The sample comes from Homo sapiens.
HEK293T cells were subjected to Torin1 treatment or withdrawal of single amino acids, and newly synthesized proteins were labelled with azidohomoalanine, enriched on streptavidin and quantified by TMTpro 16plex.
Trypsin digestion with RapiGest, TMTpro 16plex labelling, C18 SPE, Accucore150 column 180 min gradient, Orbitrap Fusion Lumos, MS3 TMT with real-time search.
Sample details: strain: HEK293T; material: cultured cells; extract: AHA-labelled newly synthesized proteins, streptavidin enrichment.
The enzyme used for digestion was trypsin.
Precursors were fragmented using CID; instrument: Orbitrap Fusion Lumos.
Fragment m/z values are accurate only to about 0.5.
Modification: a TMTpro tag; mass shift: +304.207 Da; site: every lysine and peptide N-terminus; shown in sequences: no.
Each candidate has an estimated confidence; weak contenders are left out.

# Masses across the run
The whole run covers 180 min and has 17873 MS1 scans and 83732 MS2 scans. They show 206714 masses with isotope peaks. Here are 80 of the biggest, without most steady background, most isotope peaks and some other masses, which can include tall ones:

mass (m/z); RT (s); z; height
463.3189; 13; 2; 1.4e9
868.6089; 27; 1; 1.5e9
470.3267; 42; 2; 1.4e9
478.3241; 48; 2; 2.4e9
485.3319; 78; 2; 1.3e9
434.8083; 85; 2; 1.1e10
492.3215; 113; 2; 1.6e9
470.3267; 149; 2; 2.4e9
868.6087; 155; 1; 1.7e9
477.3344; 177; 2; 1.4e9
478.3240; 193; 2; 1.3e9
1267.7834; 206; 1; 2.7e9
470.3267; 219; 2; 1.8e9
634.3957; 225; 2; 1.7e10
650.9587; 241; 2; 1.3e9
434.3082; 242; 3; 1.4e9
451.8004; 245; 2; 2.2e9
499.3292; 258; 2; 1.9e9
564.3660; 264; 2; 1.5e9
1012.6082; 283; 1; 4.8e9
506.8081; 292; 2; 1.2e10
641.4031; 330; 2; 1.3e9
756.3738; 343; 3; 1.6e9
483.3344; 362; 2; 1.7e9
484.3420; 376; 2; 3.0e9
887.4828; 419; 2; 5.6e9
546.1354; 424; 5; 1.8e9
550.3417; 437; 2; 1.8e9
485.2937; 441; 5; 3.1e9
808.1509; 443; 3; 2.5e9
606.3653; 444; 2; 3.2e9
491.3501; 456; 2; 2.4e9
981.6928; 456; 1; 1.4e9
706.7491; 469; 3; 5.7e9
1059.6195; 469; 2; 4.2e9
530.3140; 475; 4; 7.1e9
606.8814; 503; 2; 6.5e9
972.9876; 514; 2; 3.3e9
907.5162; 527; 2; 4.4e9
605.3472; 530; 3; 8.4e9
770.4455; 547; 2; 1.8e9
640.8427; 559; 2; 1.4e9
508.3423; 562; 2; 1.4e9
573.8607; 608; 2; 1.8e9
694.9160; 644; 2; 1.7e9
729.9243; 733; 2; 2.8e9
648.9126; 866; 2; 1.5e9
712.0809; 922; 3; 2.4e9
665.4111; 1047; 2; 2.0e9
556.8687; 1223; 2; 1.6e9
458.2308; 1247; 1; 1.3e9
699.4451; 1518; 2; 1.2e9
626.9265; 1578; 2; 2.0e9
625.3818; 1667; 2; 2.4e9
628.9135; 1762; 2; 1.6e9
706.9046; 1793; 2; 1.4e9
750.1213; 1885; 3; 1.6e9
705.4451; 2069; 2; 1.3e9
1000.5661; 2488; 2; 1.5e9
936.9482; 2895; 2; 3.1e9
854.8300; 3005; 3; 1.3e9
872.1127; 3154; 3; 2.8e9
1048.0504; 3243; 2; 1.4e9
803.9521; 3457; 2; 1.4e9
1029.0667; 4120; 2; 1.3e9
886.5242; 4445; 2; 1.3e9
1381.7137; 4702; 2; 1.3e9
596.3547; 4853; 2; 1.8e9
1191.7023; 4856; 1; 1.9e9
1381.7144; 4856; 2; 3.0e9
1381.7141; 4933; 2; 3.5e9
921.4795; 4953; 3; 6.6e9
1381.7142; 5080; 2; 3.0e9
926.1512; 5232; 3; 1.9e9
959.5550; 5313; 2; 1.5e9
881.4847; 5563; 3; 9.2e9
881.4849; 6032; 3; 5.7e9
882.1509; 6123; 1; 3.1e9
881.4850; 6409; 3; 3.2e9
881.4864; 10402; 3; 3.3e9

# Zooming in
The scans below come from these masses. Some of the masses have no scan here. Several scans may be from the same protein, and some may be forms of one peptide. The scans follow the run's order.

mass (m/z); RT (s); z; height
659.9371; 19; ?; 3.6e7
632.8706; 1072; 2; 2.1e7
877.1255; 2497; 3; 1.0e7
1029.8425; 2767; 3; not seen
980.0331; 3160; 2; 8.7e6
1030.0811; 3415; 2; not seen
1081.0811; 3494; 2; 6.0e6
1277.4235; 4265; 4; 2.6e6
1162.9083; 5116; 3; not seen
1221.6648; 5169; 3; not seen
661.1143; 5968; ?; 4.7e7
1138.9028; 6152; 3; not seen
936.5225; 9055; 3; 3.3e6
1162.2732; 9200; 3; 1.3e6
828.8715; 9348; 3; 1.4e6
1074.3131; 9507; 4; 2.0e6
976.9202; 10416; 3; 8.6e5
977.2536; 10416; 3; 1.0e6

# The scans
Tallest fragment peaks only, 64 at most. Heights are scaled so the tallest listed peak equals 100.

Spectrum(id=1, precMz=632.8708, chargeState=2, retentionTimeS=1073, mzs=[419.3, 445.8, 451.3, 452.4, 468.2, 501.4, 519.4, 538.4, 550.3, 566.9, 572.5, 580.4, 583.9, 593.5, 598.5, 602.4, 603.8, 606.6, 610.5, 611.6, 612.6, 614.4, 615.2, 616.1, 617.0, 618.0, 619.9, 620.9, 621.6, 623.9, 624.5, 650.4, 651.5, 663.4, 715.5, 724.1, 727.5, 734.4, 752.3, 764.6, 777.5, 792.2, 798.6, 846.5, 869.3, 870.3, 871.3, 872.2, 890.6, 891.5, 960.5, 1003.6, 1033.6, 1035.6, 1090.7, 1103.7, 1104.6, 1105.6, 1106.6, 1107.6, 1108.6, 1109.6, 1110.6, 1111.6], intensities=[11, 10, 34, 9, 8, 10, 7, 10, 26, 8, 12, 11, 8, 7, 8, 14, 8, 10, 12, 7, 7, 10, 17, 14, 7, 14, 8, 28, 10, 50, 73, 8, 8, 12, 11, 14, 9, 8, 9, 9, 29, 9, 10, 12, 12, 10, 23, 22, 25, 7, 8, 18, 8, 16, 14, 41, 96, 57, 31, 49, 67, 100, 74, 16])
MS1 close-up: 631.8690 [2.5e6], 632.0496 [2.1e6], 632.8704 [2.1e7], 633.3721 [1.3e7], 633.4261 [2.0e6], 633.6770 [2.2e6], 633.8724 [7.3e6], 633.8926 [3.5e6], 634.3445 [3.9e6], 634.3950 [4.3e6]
Fragment ions:
602.4,y5
715.5,y6
846.5,y7
419.3,b1
550.3,b2
663.4,b3
777.5,b4
890.6,b5
1003.6,b6
1090.7,b7
623.9,precursor-18^2
891.5,b5 iso1
Best hit: NMINIISR (0.99)
Source protein: Arginine--tRNA ligase, cytoplasmic (RARS1, P54136)

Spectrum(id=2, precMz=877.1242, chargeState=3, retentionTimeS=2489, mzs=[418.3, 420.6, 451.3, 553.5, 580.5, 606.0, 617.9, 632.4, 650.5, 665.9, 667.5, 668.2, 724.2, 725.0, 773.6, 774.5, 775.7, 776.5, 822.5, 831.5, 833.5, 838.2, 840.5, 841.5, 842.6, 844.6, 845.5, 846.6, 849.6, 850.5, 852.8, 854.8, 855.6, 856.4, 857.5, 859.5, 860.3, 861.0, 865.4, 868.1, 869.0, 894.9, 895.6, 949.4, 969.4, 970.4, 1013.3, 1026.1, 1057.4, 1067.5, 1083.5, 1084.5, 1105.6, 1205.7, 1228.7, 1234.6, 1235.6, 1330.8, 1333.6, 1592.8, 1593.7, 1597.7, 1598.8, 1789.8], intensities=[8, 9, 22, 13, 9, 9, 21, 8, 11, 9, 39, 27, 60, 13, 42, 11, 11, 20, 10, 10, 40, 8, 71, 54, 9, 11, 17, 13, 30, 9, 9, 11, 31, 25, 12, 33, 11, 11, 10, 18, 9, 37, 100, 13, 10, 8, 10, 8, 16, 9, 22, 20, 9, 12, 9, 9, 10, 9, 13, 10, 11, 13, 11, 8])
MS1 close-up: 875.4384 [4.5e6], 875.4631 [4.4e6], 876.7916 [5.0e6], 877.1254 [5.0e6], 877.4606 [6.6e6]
Fragment ions:
451.3,y1
580.5,y2
840.5,y4
969.4,y5
949.4,b7
1105.6,b9
553.5,b9^2
1234.6,b10
617.9,b10^2
1333.6,b11
667.5,b11^2
724.2,b12^2
773.6,b13^2
1789.8,b15
895.6,b15^2
1067.5,y6-17
970.4,y5 iso1
Best hit: NETGGGEGVEVLVN[+0.9840]EPYEK (0.60); or NETGGGEGVEVLVNEPYEK at M+1 (0.30)
Source protein: Phosphatidylinositol transfer protein alpha isoform (PITPNA, Q00169)

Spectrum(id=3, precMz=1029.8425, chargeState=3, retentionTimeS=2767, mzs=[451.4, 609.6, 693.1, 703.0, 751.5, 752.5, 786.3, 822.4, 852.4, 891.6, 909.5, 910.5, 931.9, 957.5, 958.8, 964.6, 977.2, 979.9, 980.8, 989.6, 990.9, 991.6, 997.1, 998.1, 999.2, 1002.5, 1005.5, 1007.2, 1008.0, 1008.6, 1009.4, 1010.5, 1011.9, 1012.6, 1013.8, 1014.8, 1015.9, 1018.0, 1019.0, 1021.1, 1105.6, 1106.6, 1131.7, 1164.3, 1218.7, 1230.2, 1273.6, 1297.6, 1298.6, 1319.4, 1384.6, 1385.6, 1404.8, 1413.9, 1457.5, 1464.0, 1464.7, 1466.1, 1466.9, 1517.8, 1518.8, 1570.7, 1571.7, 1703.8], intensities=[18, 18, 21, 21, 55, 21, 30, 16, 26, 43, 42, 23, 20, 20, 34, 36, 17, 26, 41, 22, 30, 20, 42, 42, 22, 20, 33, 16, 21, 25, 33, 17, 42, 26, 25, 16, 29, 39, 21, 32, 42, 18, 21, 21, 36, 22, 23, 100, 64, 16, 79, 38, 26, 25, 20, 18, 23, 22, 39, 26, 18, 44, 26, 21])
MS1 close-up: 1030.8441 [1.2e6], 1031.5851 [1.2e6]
Fragment ions:
957.5,y9
1297.6,y12
1384.6,y13
693.1,y13^2
1570.7,y14
786.3,y14^2
822.4,b5
909.5,b6
1105.6,b8
1218.7,b9
1404.8,b11
703.0,b11^2
1517.8,b12
1703.8,b13
852.4,b13^2
1413.9,b24^2
1457.5,b25^2
910.5,b6 iso1
1106.6,b8 iso1
1298.6,y12 iso1
1385.6,y13 iso1
1518.8,b12 iso1
1571.7,y14 iso1
Best hit: AEETSSPVIGELWSPDQTAEASHVSR (0.90)
Source protein: Ankyrin repeat and LEM domain-containing protein 2 (ANKLE2, Q86XL3)

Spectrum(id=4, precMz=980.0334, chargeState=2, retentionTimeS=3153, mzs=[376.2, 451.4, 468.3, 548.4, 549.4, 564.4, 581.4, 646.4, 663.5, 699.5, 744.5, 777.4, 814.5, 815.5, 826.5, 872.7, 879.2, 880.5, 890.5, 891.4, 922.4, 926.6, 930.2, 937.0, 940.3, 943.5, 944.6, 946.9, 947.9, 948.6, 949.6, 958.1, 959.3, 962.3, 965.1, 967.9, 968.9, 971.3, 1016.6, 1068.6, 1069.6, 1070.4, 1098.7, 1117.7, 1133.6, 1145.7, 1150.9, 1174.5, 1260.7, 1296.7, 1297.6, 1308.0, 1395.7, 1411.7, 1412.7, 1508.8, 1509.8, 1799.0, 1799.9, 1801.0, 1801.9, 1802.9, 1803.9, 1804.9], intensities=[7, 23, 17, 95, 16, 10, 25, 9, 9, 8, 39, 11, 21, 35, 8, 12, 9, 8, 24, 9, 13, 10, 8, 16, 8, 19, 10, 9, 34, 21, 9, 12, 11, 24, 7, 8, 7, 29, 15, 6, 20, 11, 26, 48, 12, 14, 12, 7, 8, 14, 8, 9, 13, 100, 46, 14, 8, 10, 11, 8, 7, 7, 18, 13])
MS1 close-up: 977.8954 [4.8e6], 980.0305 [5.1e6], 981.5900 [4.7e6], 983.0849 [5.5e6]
Fragment ions:
451.4,y1
548.4,y2
663.5,y3
826.5,y4
1069.6,y6
376.2,b1
646.4,b4
777.4,b5
890.5,b6
1133.6,b8
1296.7,b9
1411.7,b10
1508.8,b11
971.3,precursor-18^2
549.4,y2 iso1
891.4,b6 iso1
1297.6,b9 iso1
1412.7,b10 iso1
1509.8,b11 iso1
Best hit: AAAQMIGWYDPK (0.99)
Source protein: Arginine--tRNA ligase, cytoplasmic (RARS1, P54136)

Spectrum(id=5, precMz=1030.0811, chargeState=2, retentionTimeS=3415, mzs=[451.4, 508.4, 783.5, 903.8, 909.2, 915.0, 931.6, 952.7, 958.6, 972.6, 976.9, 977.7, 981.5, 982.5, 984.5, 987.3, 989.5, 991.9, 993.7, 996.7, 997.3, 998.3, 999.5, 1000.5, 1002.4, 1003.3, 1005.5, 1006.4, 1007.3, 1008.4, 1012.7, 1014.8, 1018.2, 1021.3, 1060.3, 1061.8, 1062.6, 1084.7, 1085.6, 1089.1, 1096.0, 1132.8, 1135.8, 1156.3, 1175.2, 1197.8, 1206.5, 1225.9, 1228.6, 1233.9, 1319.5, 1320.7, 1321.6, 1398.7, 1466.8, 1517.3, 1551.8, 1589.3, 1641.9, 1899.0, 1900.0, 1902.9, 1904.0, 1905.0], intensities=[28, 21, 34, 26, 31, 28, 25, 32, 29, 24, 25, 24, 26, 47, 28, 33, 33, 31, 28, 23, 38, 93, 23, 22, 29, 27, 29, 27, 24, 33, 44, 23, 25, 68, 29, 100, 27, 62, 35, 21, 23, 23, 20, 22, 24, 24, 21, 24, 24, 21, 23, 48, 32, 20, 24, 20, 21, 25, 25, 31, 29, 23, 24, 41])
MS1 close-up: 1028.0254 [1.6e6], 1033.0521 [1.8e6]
Fragment ions:
451.4,y1
508.4,y2
1641.9,y11
952.7,b5
1551.8,b10
1021.3,precursor-18^2
Best hit: LEEYLTQQEIGK (0.65); or something unlisted (0.35)
Source protein: Ankyrin repeat and LEM domain-containing protein 2 (ANKLE2, Q86XL3), if the peptide is right

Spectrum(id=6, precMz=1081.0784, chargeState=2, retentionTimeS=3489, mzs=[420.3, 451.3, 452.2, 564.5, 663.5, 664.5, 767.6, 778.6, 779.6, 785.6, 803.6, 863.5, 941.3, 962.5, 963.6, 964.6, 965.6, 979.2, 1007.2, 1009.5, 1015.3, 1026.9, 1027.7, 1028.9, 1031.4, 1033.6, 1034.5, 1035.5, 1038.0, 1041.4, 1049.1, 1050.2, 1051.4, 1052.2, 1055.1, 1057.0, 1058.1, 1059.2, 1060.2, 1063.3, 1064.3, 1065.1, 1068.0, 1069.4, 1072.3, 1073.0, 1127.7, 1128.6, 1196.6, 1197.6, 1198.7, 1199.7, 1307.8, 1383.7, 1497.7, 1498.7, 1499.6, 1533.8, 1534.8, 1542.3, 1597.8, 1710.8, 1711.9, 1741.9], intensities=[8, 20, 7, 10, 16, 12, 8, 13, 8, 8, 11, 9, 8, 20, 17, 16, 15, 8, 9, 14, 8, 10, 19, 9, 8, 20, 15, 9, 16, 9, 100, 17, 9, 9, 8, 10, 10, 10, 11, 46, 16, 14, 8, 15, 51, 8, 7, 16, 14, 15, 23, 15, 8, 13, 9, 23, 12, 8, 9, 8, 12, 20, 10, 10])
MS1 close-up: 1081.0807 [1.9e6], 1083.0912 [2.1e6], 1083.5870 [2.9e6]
Fragment ions:
451.3,y1
663.5,y3
778.6,y4
964.6,y5
1127.7,y6
1198.7,y7
1741.9,y12
420.3,b1
1197.6,b8
1383.7,b9
1498.7,b10
1597.8,b11
1710.8,b12
564.5,y2 or y6^2
1072.3,precursor-18^2
1073.0,precursor-17^2
452.2,y1 iso1
779.6,y4 iso1
1199.7,y7 iso1
1499.6,b10 iso1
1711.9,b12 iso1
Best hit: DTNN[+0.9840]NVAYWDVLK (0.25); or DTN[+0.9840]NNVAYWDVLK (0.25); or DTNNN[+0.9840]VAYWDVLK (0.15); or something unlisted (0.35)
Source protein: WD repeat-containing protein 48 (WDR48, Q8TAF3), if the peptide is right

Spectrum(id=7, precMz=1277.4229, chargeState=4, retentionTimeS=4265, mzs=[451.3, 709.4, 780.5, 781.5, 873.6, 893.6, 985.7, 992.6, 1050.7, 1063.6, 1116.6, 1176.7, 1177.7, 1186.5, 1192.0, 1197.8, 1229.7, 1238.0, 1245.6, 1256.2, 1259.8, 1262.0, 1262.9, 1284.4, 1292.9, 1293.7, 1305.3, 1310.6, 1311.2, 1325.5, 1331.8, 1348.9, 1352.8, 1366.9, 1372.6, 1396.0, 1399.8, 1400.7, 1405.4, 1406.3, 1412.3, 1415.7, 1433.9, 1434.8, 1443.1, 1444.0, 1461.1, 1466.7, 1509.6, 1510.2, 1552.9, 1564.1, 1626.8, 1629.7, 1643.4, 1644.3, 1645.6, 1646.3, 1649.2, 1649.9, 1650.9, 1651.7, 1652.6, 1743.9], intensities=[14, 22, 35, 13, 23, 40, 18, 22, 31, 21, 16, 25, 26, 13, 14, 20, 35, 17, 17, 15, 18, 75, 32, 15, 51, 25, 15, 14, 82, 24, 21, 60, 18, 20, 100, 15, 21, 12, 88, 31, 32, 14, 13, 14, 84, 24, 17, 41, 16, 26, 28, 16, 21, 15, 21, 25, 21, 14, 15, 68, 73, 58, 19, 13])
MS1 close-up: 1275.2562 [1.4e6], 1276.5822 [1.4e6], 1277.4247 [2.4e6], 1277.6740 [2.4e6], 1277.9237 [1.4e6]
Fragment ions:
451.3,y1
709.4,y3
780.5,y4
893.6,y5
992.6,y6
1063.6,y7
1176.7,y8
1262.0,y17^2
985.7,y18^3
1743.9,y23^2
1192.0,y24^3
873.6,b5
1116.6,b7
1331.8,b9
1292.9,b18^2
1229.7,b25^3
1405.4,b30^3
1443.1,b31^3
1466.7,b32^3
1415.7,b10-17
1186.5,b24^3 or b8-17
781.5,y4 iso1
Best hit: IINLDNESQTTSSSNNEKPGEQEKEEDIAVLAEEK at M+1 (0.45); or IINLDNESQTTSSSNN[+0.9840]EKPGEQEKEEDIAVLAEEK (0.15); or IINLDNESQTTSSSN[+0.9840]NEKPGEQEKEEDIAVLAEEK (0.15); or IINLDNESQTTSSSNNEKPGEQ[+0.9840]EKEEDIAVLAEEK (0.05); or something unlisted (0.20)
Source protein: WD repeat-containing protein 48 (WDR48, Q8TAF3), if the peptide is right

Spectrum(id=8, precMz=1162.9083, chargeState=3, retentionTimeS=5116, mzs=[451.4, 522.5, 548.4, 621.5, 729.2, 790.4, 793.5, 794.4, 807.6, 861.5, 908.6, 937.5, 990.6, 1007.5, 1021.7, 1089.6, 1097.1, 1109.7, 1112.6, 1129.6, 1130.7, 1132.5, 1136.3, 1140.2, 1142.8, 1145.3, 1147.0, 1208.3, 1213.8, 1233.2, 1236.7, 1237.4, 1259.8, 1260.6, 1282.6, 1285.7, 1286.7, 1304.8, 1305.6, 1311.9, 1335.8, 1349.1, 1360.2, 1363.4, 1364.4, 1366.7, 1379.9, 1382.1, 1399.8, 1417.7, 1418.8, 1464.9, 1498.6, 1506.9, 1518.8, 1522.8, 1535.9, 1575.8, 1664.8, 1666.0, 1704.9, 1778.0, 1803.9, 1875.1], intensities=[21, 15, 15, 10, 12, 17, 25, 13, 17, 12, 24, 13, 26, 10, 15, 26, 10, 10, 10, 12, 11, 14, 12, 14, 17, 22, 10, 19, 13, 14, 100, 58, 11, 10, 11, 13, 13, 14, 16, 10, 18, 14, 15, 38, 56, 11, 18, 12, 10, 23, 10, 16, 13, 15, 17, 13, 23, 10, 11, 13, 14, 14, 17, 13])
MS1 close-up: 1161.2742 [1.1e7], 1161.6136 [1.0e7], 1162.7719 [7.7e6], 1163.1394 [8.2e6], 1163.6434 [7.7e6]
Fragment ions: nothing assigned
Best hit: unassigned

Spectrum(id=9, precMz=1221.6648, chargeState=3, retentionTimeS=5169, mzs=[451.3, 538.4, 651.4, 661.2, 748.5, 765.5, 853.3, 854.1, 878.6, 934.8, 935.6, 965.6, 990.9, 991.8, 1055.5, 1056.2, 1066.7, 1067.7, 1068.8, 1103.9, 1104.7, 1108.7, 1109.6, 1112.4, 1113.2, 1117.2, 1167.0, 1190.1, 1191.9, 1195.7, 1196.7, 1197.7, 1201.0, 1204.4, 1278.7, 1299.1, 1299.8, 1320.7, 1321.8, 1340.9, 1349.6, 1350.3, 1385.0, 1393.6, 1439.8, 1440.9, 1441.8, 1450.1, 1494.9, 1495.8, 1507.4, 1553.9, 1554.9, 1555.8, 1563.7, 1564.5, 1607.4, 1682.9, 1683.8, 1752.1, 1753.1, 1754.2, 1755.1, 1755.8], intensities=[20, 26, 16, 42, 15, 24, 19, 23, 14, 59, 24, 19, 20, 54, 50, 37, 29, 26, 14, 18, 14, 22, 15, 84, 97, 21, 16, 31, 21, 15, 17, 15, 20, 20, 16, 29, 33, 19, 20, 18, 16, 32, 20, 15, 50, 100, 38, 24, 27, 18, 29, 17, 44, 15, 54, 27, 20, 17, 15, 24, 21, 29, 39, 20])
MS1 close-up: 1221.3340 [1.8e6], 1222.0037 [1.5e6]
Fragment ions:
451.3,y1
538.4,y2
651.4,y3
765.5,y4
878.6,y5
965.6,y6
1066.7,y7
1195.7,y8
1439.8,y10
1553.9,y11
1321.8,b6
934.8,b11^2
991.8,b12^2
1055.5,b13^2
1112.4,b14^2
1299.1,b17^2
1349.6,b18^2
1393.6,b19^2
1450.1,b20^2
1563.7,b22^2
1103.9,b14-18^2
1340.9,b18-18^2
1440.9,b20-18^2
748.5,b8^2 or y4-17
Best hit: EQN[+0.9840]KPDSSPLYIQNPFETSLNISK (0.40); or EQ[+0.9840]NKPDSSPLYIQNPFETSLNISK (0.30); or EQNKPDSSPLYIQ[+0.9840]NPFETSLNISK (0.15); or EQNKPDSSPLYIQN[+0.9840]PFETSLNISK (0.10)
Source protein: Poly(A) RNA polymerase, mitochondrial (MTPAP, Q9NVV4)

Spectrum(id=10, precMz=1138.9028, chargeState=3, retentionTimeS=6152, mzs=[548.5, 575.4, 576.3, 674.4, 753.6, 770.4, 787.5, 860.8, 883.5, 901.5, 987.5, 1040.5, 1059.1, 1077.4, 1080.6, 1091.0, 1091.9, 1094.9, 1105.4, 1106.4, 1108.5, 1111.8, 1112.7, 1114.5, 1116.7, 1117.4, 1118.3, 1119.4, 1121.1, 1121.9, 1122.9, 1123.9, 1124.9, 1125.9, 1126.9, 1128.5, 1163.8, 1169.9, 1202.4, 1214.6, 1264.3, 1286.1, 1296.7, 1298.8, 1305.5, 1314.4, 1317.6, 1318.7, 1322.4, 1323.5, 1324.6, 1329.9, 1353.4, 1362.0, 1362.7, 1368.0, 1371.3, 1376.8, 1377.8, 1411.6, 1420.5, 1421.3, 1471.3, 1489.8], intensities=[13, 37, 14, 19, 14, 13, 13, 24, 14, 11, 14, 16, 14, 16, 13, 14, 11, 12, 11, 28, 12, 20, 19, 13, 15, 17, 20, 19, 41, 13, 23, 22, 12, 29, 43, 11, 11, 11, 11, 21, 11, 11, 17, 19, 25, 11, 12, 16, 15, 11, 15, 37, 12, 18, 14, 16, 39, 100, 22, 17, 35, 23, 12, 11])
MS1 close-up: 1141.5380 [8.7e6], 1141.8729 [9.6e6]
Fragment ions:
575.4,y5
674.4,y6
787.5,y7
987.5,y9
1317.6,y13
1059.1,y20^2
753.6,b4
1298.8,b9
1214.6,b20^2
1371.3,b23^2
1420.5,b24^2
1471.3,b25^2
1126.9,b18-18^2
576.3,y5 iso1
Best hit: ATYIGTSNWSGN[+0.9840]YFTETAGTSLLVTQNGR (0.80); or something unlisted (0.20)
Source protein: 5'-3' exonuclease PLD3 (PLD3, Q8IV08), if the peptide is right

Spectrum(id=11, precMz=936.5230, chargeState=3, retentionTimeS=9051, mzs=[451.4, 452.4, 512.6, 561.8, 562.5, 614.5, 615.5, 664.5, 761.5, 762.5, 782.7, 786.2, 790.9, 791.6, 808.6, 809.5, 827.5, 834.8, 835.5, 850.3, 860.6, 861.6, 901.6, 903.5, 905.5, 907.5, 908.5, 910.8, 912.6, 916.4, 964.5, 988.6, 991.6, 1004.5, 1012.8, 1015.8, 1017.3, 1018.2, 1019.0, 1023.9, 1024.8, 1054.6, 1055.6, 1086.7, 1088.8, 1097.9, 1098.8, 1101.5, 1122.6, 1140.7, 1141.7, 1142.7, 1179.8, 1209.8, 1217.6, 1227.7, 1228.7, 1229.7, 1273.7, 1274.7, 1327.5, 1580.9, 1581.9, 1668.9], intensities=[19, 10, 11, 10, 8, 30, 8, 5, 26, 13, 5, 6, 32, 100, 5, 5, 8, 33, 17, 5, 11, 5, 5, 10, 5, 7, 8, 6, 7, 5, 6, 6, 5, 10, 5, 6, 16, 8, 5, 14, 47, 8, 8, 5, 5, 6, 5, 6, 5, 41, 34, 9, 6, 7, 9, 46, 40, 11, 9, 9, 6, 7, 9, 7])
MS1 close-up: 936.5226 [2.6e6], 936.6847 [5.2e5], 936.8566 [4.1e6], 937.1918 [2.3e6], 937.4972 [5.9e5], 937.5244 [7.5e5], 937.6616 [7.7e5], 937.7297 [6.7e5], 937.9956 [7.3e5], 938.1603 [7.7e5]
Fragment ions:
451.4,y1
614.5,y2
761.5,y3
860.6,y4
988.6,y5
1273.7,y8
1580.9,y11
790.9,y11^2
834.8,y12^2
664.5,b3
827.5,b4
1140.7,b7
1227.7,b8
910.8,b14^2
1023.9,b16^2
809.5,b4-18
1122.6,b7-18
1209.8,b8-18
901.6,b14-18^2
1088.8,b17-18^2
912.6,a5
615.5,y2 iso1
762.5,y3 iso1
861.6,y4 iso1
1141.7,b7 iso1
1228.7,b8 iso1
1274.7,y8 iso1
Best hit: FPDYLTVSPPIGDLQVFYK (0.99)
Source protein: Arginine--tRNA ligase, cytoplasmic (RARS1, P54136)

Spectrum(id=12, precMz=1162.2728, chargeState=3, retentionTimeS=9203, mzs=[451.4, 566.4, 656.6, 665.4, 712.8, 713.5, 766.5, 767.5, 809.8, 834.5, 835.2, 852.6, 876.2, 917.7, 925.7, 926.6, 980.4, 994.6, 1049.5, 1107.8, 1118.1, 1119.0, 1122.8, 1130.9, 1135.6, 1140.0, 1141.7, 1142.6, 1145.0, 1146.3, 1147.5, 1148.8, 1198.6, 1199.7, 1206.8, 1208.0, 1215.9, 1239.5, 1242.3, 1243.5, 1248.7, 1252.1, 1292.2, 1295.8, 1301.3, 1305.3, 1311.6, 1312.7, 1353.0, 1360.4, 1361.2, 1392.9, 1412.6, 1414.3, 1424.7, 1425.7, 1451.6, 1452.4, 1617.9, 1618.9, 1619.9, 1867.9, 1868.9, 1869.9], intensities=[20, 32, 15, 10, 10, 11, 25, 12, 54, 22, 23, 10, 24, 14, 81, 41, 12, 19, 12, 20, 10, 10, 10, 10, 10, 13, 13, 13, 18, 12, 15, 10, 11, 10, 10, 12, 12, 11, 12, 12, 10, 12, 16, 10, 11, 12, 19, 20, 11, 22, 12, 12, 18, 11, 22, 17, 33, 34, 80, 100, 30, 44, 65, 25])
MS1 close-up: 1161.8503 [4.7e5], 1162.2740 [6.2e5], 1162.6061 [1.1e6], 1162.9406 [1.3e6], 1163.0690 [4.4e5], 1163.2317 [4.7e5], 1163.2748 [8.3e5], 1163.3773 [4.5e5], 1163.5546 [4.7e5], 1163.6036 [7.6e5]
Fragment ions:
451.4,y1
566.4,y2
665.4,y3
766.5,y4
994.6,y6
1206.8,y8
1392.9,y9
1617.9,y11
809.8,y11^2
980.4,b7
1198.6,b9
1311.6,b10
1424.7,b11
834.5,b13^2
1867.9,b15
1140.0,b18^2
1360.4,b22^2
1452.4,y23-18^2
1049.5,b8-18
925.7,b15-18^2
767.5,y4 iso1
1199.7,b9 iso1
1312.7,b10 iso1
1425.7,b11 iso1
Best hit: DSGGETESMLLNETVPQWVIDITVDK (0.99)
Source protein: WD repeat-containing protein 48 (WDR48, Q8TAF3)

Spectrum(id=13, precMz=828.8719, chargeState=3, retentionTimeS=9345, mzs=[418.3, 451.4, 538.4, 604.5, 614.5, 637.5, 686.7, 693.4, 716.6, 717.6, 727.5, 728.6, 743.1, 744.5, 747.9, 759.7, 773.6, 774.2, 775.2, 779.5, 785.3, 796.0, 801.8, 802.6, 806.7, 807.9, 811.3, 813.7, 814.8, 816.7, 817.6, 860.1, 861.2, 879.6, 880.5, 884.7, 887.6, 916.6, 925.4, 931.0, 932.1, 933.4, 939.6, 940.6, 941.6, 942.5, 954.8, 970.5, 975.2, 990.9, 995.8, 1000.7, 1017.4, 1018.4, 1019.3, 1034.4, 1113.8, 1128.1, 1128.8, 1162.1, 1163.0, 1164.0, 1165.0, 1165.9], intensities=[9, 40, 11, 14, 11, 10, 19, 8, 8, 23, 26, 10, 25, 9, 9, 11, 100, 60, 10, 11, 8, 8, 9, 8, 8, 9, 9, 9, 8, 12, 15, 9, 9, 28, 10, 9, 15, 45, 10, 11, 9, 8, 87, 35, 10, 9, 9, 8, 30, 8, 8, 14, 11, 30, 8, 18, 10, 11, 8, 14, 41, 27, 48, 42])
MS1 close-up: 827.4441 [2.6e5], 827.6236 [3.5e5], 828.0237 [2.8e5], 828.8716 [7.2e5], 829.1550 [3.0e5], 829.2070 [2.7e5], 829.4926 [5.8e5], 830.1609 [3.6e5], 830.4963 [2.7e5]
Fragment ions:
451.4,y1
614.5,y2
727.5,y3
939.6,y5
686.7,y6^2
743.1,y7^2
884.7,y10^2
990.9,y12^2
1034.4,y13^2
418.3,b1
604.5,b3
717.6,b4
887.6,b6
1000.7,b7
1113.8,b8
773.6,b9^2
879.6,b11^2
728.6,y3 iso1
940.6,y5 iso1
Best hit: LSVILGLLKPDLYK (0.99)
Source protein: TELO2-interacting protein 2 (TTI2, Q6NXR4)

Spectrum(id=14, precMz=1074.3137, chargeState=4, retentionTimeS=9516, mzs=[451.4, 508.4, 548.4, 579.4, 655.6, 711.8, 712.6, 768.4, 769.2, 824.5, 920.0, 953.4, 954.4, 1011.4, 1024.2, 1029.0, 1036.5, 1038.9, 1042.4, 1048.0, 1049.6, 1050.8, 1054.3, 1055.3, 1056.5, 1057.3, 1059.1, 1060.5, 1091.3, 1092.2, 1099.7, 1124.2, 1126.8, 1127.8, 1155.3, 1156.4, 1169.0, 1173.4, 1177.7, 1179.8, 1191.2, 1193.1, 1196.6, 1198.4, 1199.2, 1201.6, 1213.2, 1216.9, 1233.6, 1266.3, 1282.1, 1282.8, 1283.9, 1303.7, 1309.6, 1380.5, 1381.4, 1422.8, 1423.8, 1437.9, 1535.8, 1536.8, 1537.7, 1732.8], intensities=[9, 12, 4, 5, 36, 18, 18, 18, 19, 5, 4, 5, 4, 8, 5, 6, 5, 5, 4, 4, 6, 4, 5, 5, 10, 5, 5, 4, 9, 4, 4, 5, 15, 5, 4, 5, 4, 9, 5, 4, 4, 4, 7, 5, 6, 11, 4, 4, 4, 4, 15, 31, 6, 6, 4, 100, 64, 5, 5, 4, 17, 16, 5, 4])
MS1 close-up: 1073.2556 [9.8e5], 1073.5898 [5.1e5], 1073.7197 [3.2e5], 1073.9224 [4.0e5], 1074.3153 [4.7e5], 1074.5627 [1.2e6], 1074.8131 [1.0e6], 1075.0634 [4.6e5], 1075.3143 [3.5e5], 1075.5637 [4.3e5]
Fragment ions:
451.4,y1
508.4,y2
579.4,y3
1233.6,y22^2
1282.1,y23^2
1380.5,y25^2
824.5,b5
953.4,b6
1196.6,b8
1309.6,b9
655.6,b9^2
1422.8,b10
711.8,b10^2
1535.8,b11
768.4,b11^2
1091.3,b19^2
1216.9,y10-18
1423.8,b10 iso1
1536.8,b11 iso1
Best hit: AEDGFEDQILIPVPAPAGGDDDYIEQTLVTVAAAGK (0.90)
Source protein: Transcriptional repressor protein YY1 (YY1, P25490)

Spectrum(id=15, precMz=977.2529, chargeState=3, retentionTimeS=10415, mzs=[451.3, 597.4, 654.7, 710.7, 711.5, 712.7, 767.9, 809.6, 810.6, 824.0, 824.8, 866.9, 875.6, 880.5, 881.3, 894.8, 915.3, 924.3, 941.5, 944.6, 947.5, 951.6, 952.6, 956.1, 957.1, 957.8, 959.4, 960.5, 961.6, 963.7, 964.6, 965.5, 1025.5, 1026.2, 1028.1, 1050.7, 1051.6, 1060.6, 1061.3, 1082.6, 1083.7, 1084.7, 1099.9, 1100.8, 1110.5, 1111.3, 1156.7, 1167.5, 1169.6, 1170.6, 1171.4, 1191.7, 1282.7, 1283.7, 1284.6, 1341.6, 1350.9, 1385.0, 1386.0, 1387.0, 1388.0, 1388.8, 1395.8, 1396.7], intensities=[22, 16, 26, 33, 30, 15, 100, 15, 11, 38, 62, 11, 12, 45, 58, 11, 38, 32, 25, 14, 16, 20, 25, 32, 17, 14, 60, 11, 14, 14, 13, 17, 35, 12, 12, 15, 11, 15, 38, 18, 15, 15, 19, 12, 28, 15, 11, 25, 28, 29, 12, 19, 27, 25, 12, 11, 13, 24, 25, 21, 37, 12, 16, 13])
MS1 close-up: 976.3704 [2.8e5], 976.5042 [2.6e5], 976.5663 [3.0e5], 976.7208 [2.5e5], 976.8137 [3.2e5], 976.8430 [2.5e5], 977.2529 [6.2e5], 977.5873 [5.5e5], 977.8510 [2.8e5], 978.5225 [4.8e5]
Fragment ions:
597.4,y5
809.6,y7
880.5,y8
951.6,y9
1082.6,y10
1169.6,y11
1282.7,y12
1395.8,y13
1028.1,y16^2
1191.7,y19^2
875.6,b5
654.7,b6^2
767.9,b8^2
824.0,b9^2
924.3,b11^2
1025.5,b13^2
1060.6,b14^2
1110.5,b15^2
915.3,b11-18^2
710.7,y6 or b7^2
1083.7,y10 iso1
1283.7,y12 iso1
1396.7,y13 iso1
Best hit: QDTLLKLLILSMAAVLSFSTR at M+1 (0.65); or Q[+0.9840]DTLLKLLILSMAAVLSFSTR (0.30)
Source protein: Dolichyl-diphosphooligosaccharide--protein glycosyltransferase subunit STT3A (STT3A, P46977)

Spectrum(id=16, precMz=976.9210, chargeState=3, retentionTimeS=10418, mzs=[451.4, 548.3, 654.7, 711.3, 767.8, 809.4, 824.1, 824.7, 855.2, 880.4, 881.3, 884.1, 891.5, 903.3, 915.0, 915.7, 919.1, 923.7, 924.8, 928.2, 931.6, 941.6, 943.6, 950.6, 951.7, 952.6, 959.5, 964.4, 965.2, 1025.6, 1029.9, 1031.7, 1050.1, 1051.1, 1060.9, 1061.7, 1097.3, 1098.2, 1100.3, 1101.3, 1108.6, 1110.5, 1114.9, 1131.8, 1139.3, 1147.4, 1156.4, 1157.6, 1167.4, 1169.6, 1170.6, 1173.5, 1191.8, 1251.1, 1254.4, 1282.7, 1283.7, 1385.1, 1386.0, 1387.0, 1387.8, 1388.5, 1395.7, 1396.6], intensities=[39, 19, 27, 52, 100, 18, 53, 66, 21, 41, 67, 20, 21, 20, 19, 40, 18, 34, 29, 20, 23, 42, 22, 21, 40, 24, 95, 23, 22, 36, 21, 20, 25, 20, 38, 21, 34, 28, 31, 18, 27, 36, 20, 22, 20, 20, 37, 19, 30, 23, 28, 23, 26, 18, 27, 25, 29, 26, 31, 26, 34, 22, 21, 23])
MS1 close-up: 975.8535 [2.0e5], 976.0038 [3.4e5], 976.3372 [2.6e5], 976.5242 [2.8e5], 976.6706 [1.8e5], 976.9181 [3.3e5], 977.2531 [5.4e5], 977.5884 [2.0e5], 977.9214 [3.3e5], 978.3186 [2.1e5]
Fragment ions:
809.4,y7
880.4,y8
951.7,y9
1169.6,y11
1282.7,y12
1395.7,y13
548.3,b2
654.7,b6^2
711.3,b7^2
767.8,b8^2
824.1,b9^2
1025.6,b13^2
1060.9,b14^2
1110.5,b15^2
1283.7,b18^2
952.6,y9 iso1
Best hit: QDTLLKLLILSMAAVLSFSTR (0.99)
Source protein: Dolichyl-diphosphooligosaccharide--protein glycosyltransferase subunit STT3A (STT3A, P46977)

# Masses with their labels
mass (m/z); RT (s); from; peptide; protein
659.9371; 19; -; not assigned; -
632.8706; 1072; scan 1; NMINIISR; RARS1
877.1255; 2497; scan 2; NETGGGEGVEVLVN[+0.9840]EPYEK (modification uncertain); PITPNA
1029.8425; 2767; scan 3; AEETSSPVIGELWSPDQTAEASHVSR; ANKLE2
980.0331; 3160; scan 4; AAAQMIGWYDPK; RARS1
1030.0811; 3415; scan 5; LEEYLTQQEIGK (uncertain); ANKLE2, if the peptide is right
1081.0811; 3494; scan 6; DTNN[+0.9840]NVAYWDVLK (only a guess); WDR48, if the peptide is right
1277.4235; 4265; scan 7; IINLDNESQTTSSSNNEKPGEQEKEEDIAVLAEEK at M+1 (only a guess); WDR48, if the peptide is right
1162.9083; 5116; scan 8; not assigned; -
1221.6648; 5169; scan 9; EQN[+0.9840]KPDSSPLYIQNPFETSLNISK (site uncertain); MTPAP
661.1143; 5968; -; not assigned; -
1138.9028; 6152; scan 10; ATYIGTSNWSGN[+0.9840]YFTETAGTSLLVTQNGR (uncertain); PLD3, if the peptide is right
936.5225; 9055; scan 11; FPDYLTVSPPIGDLQVFYK; RARS1
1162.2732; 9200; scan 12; DSGGETESMLLNETVPQWVIDITVDK; WDR48
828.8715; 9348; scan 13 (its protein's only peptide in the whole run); LSVILGLLKPDLYK; TTI2 (rests on one peptide)
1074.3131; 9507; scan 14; AEDGFEDQILIPVPAPAGGDDDYIEQTLVTVAAAGK; YY1
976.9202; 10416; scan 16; QDTLLKLLILSMAAVLSFSTR; STT3A
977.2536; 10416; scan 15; QDTLLKLLILSMAAVLSFSTR at M+1 (uncertain); STT3A

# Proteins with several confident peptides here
- Scans 1, 4 and 11: 3 peptides of Arginine--tRNA ligase, cytoplasmic (RARS1, P54136). These scans cover residues 72-79, 256-274 and 421-432 of its 660 residues.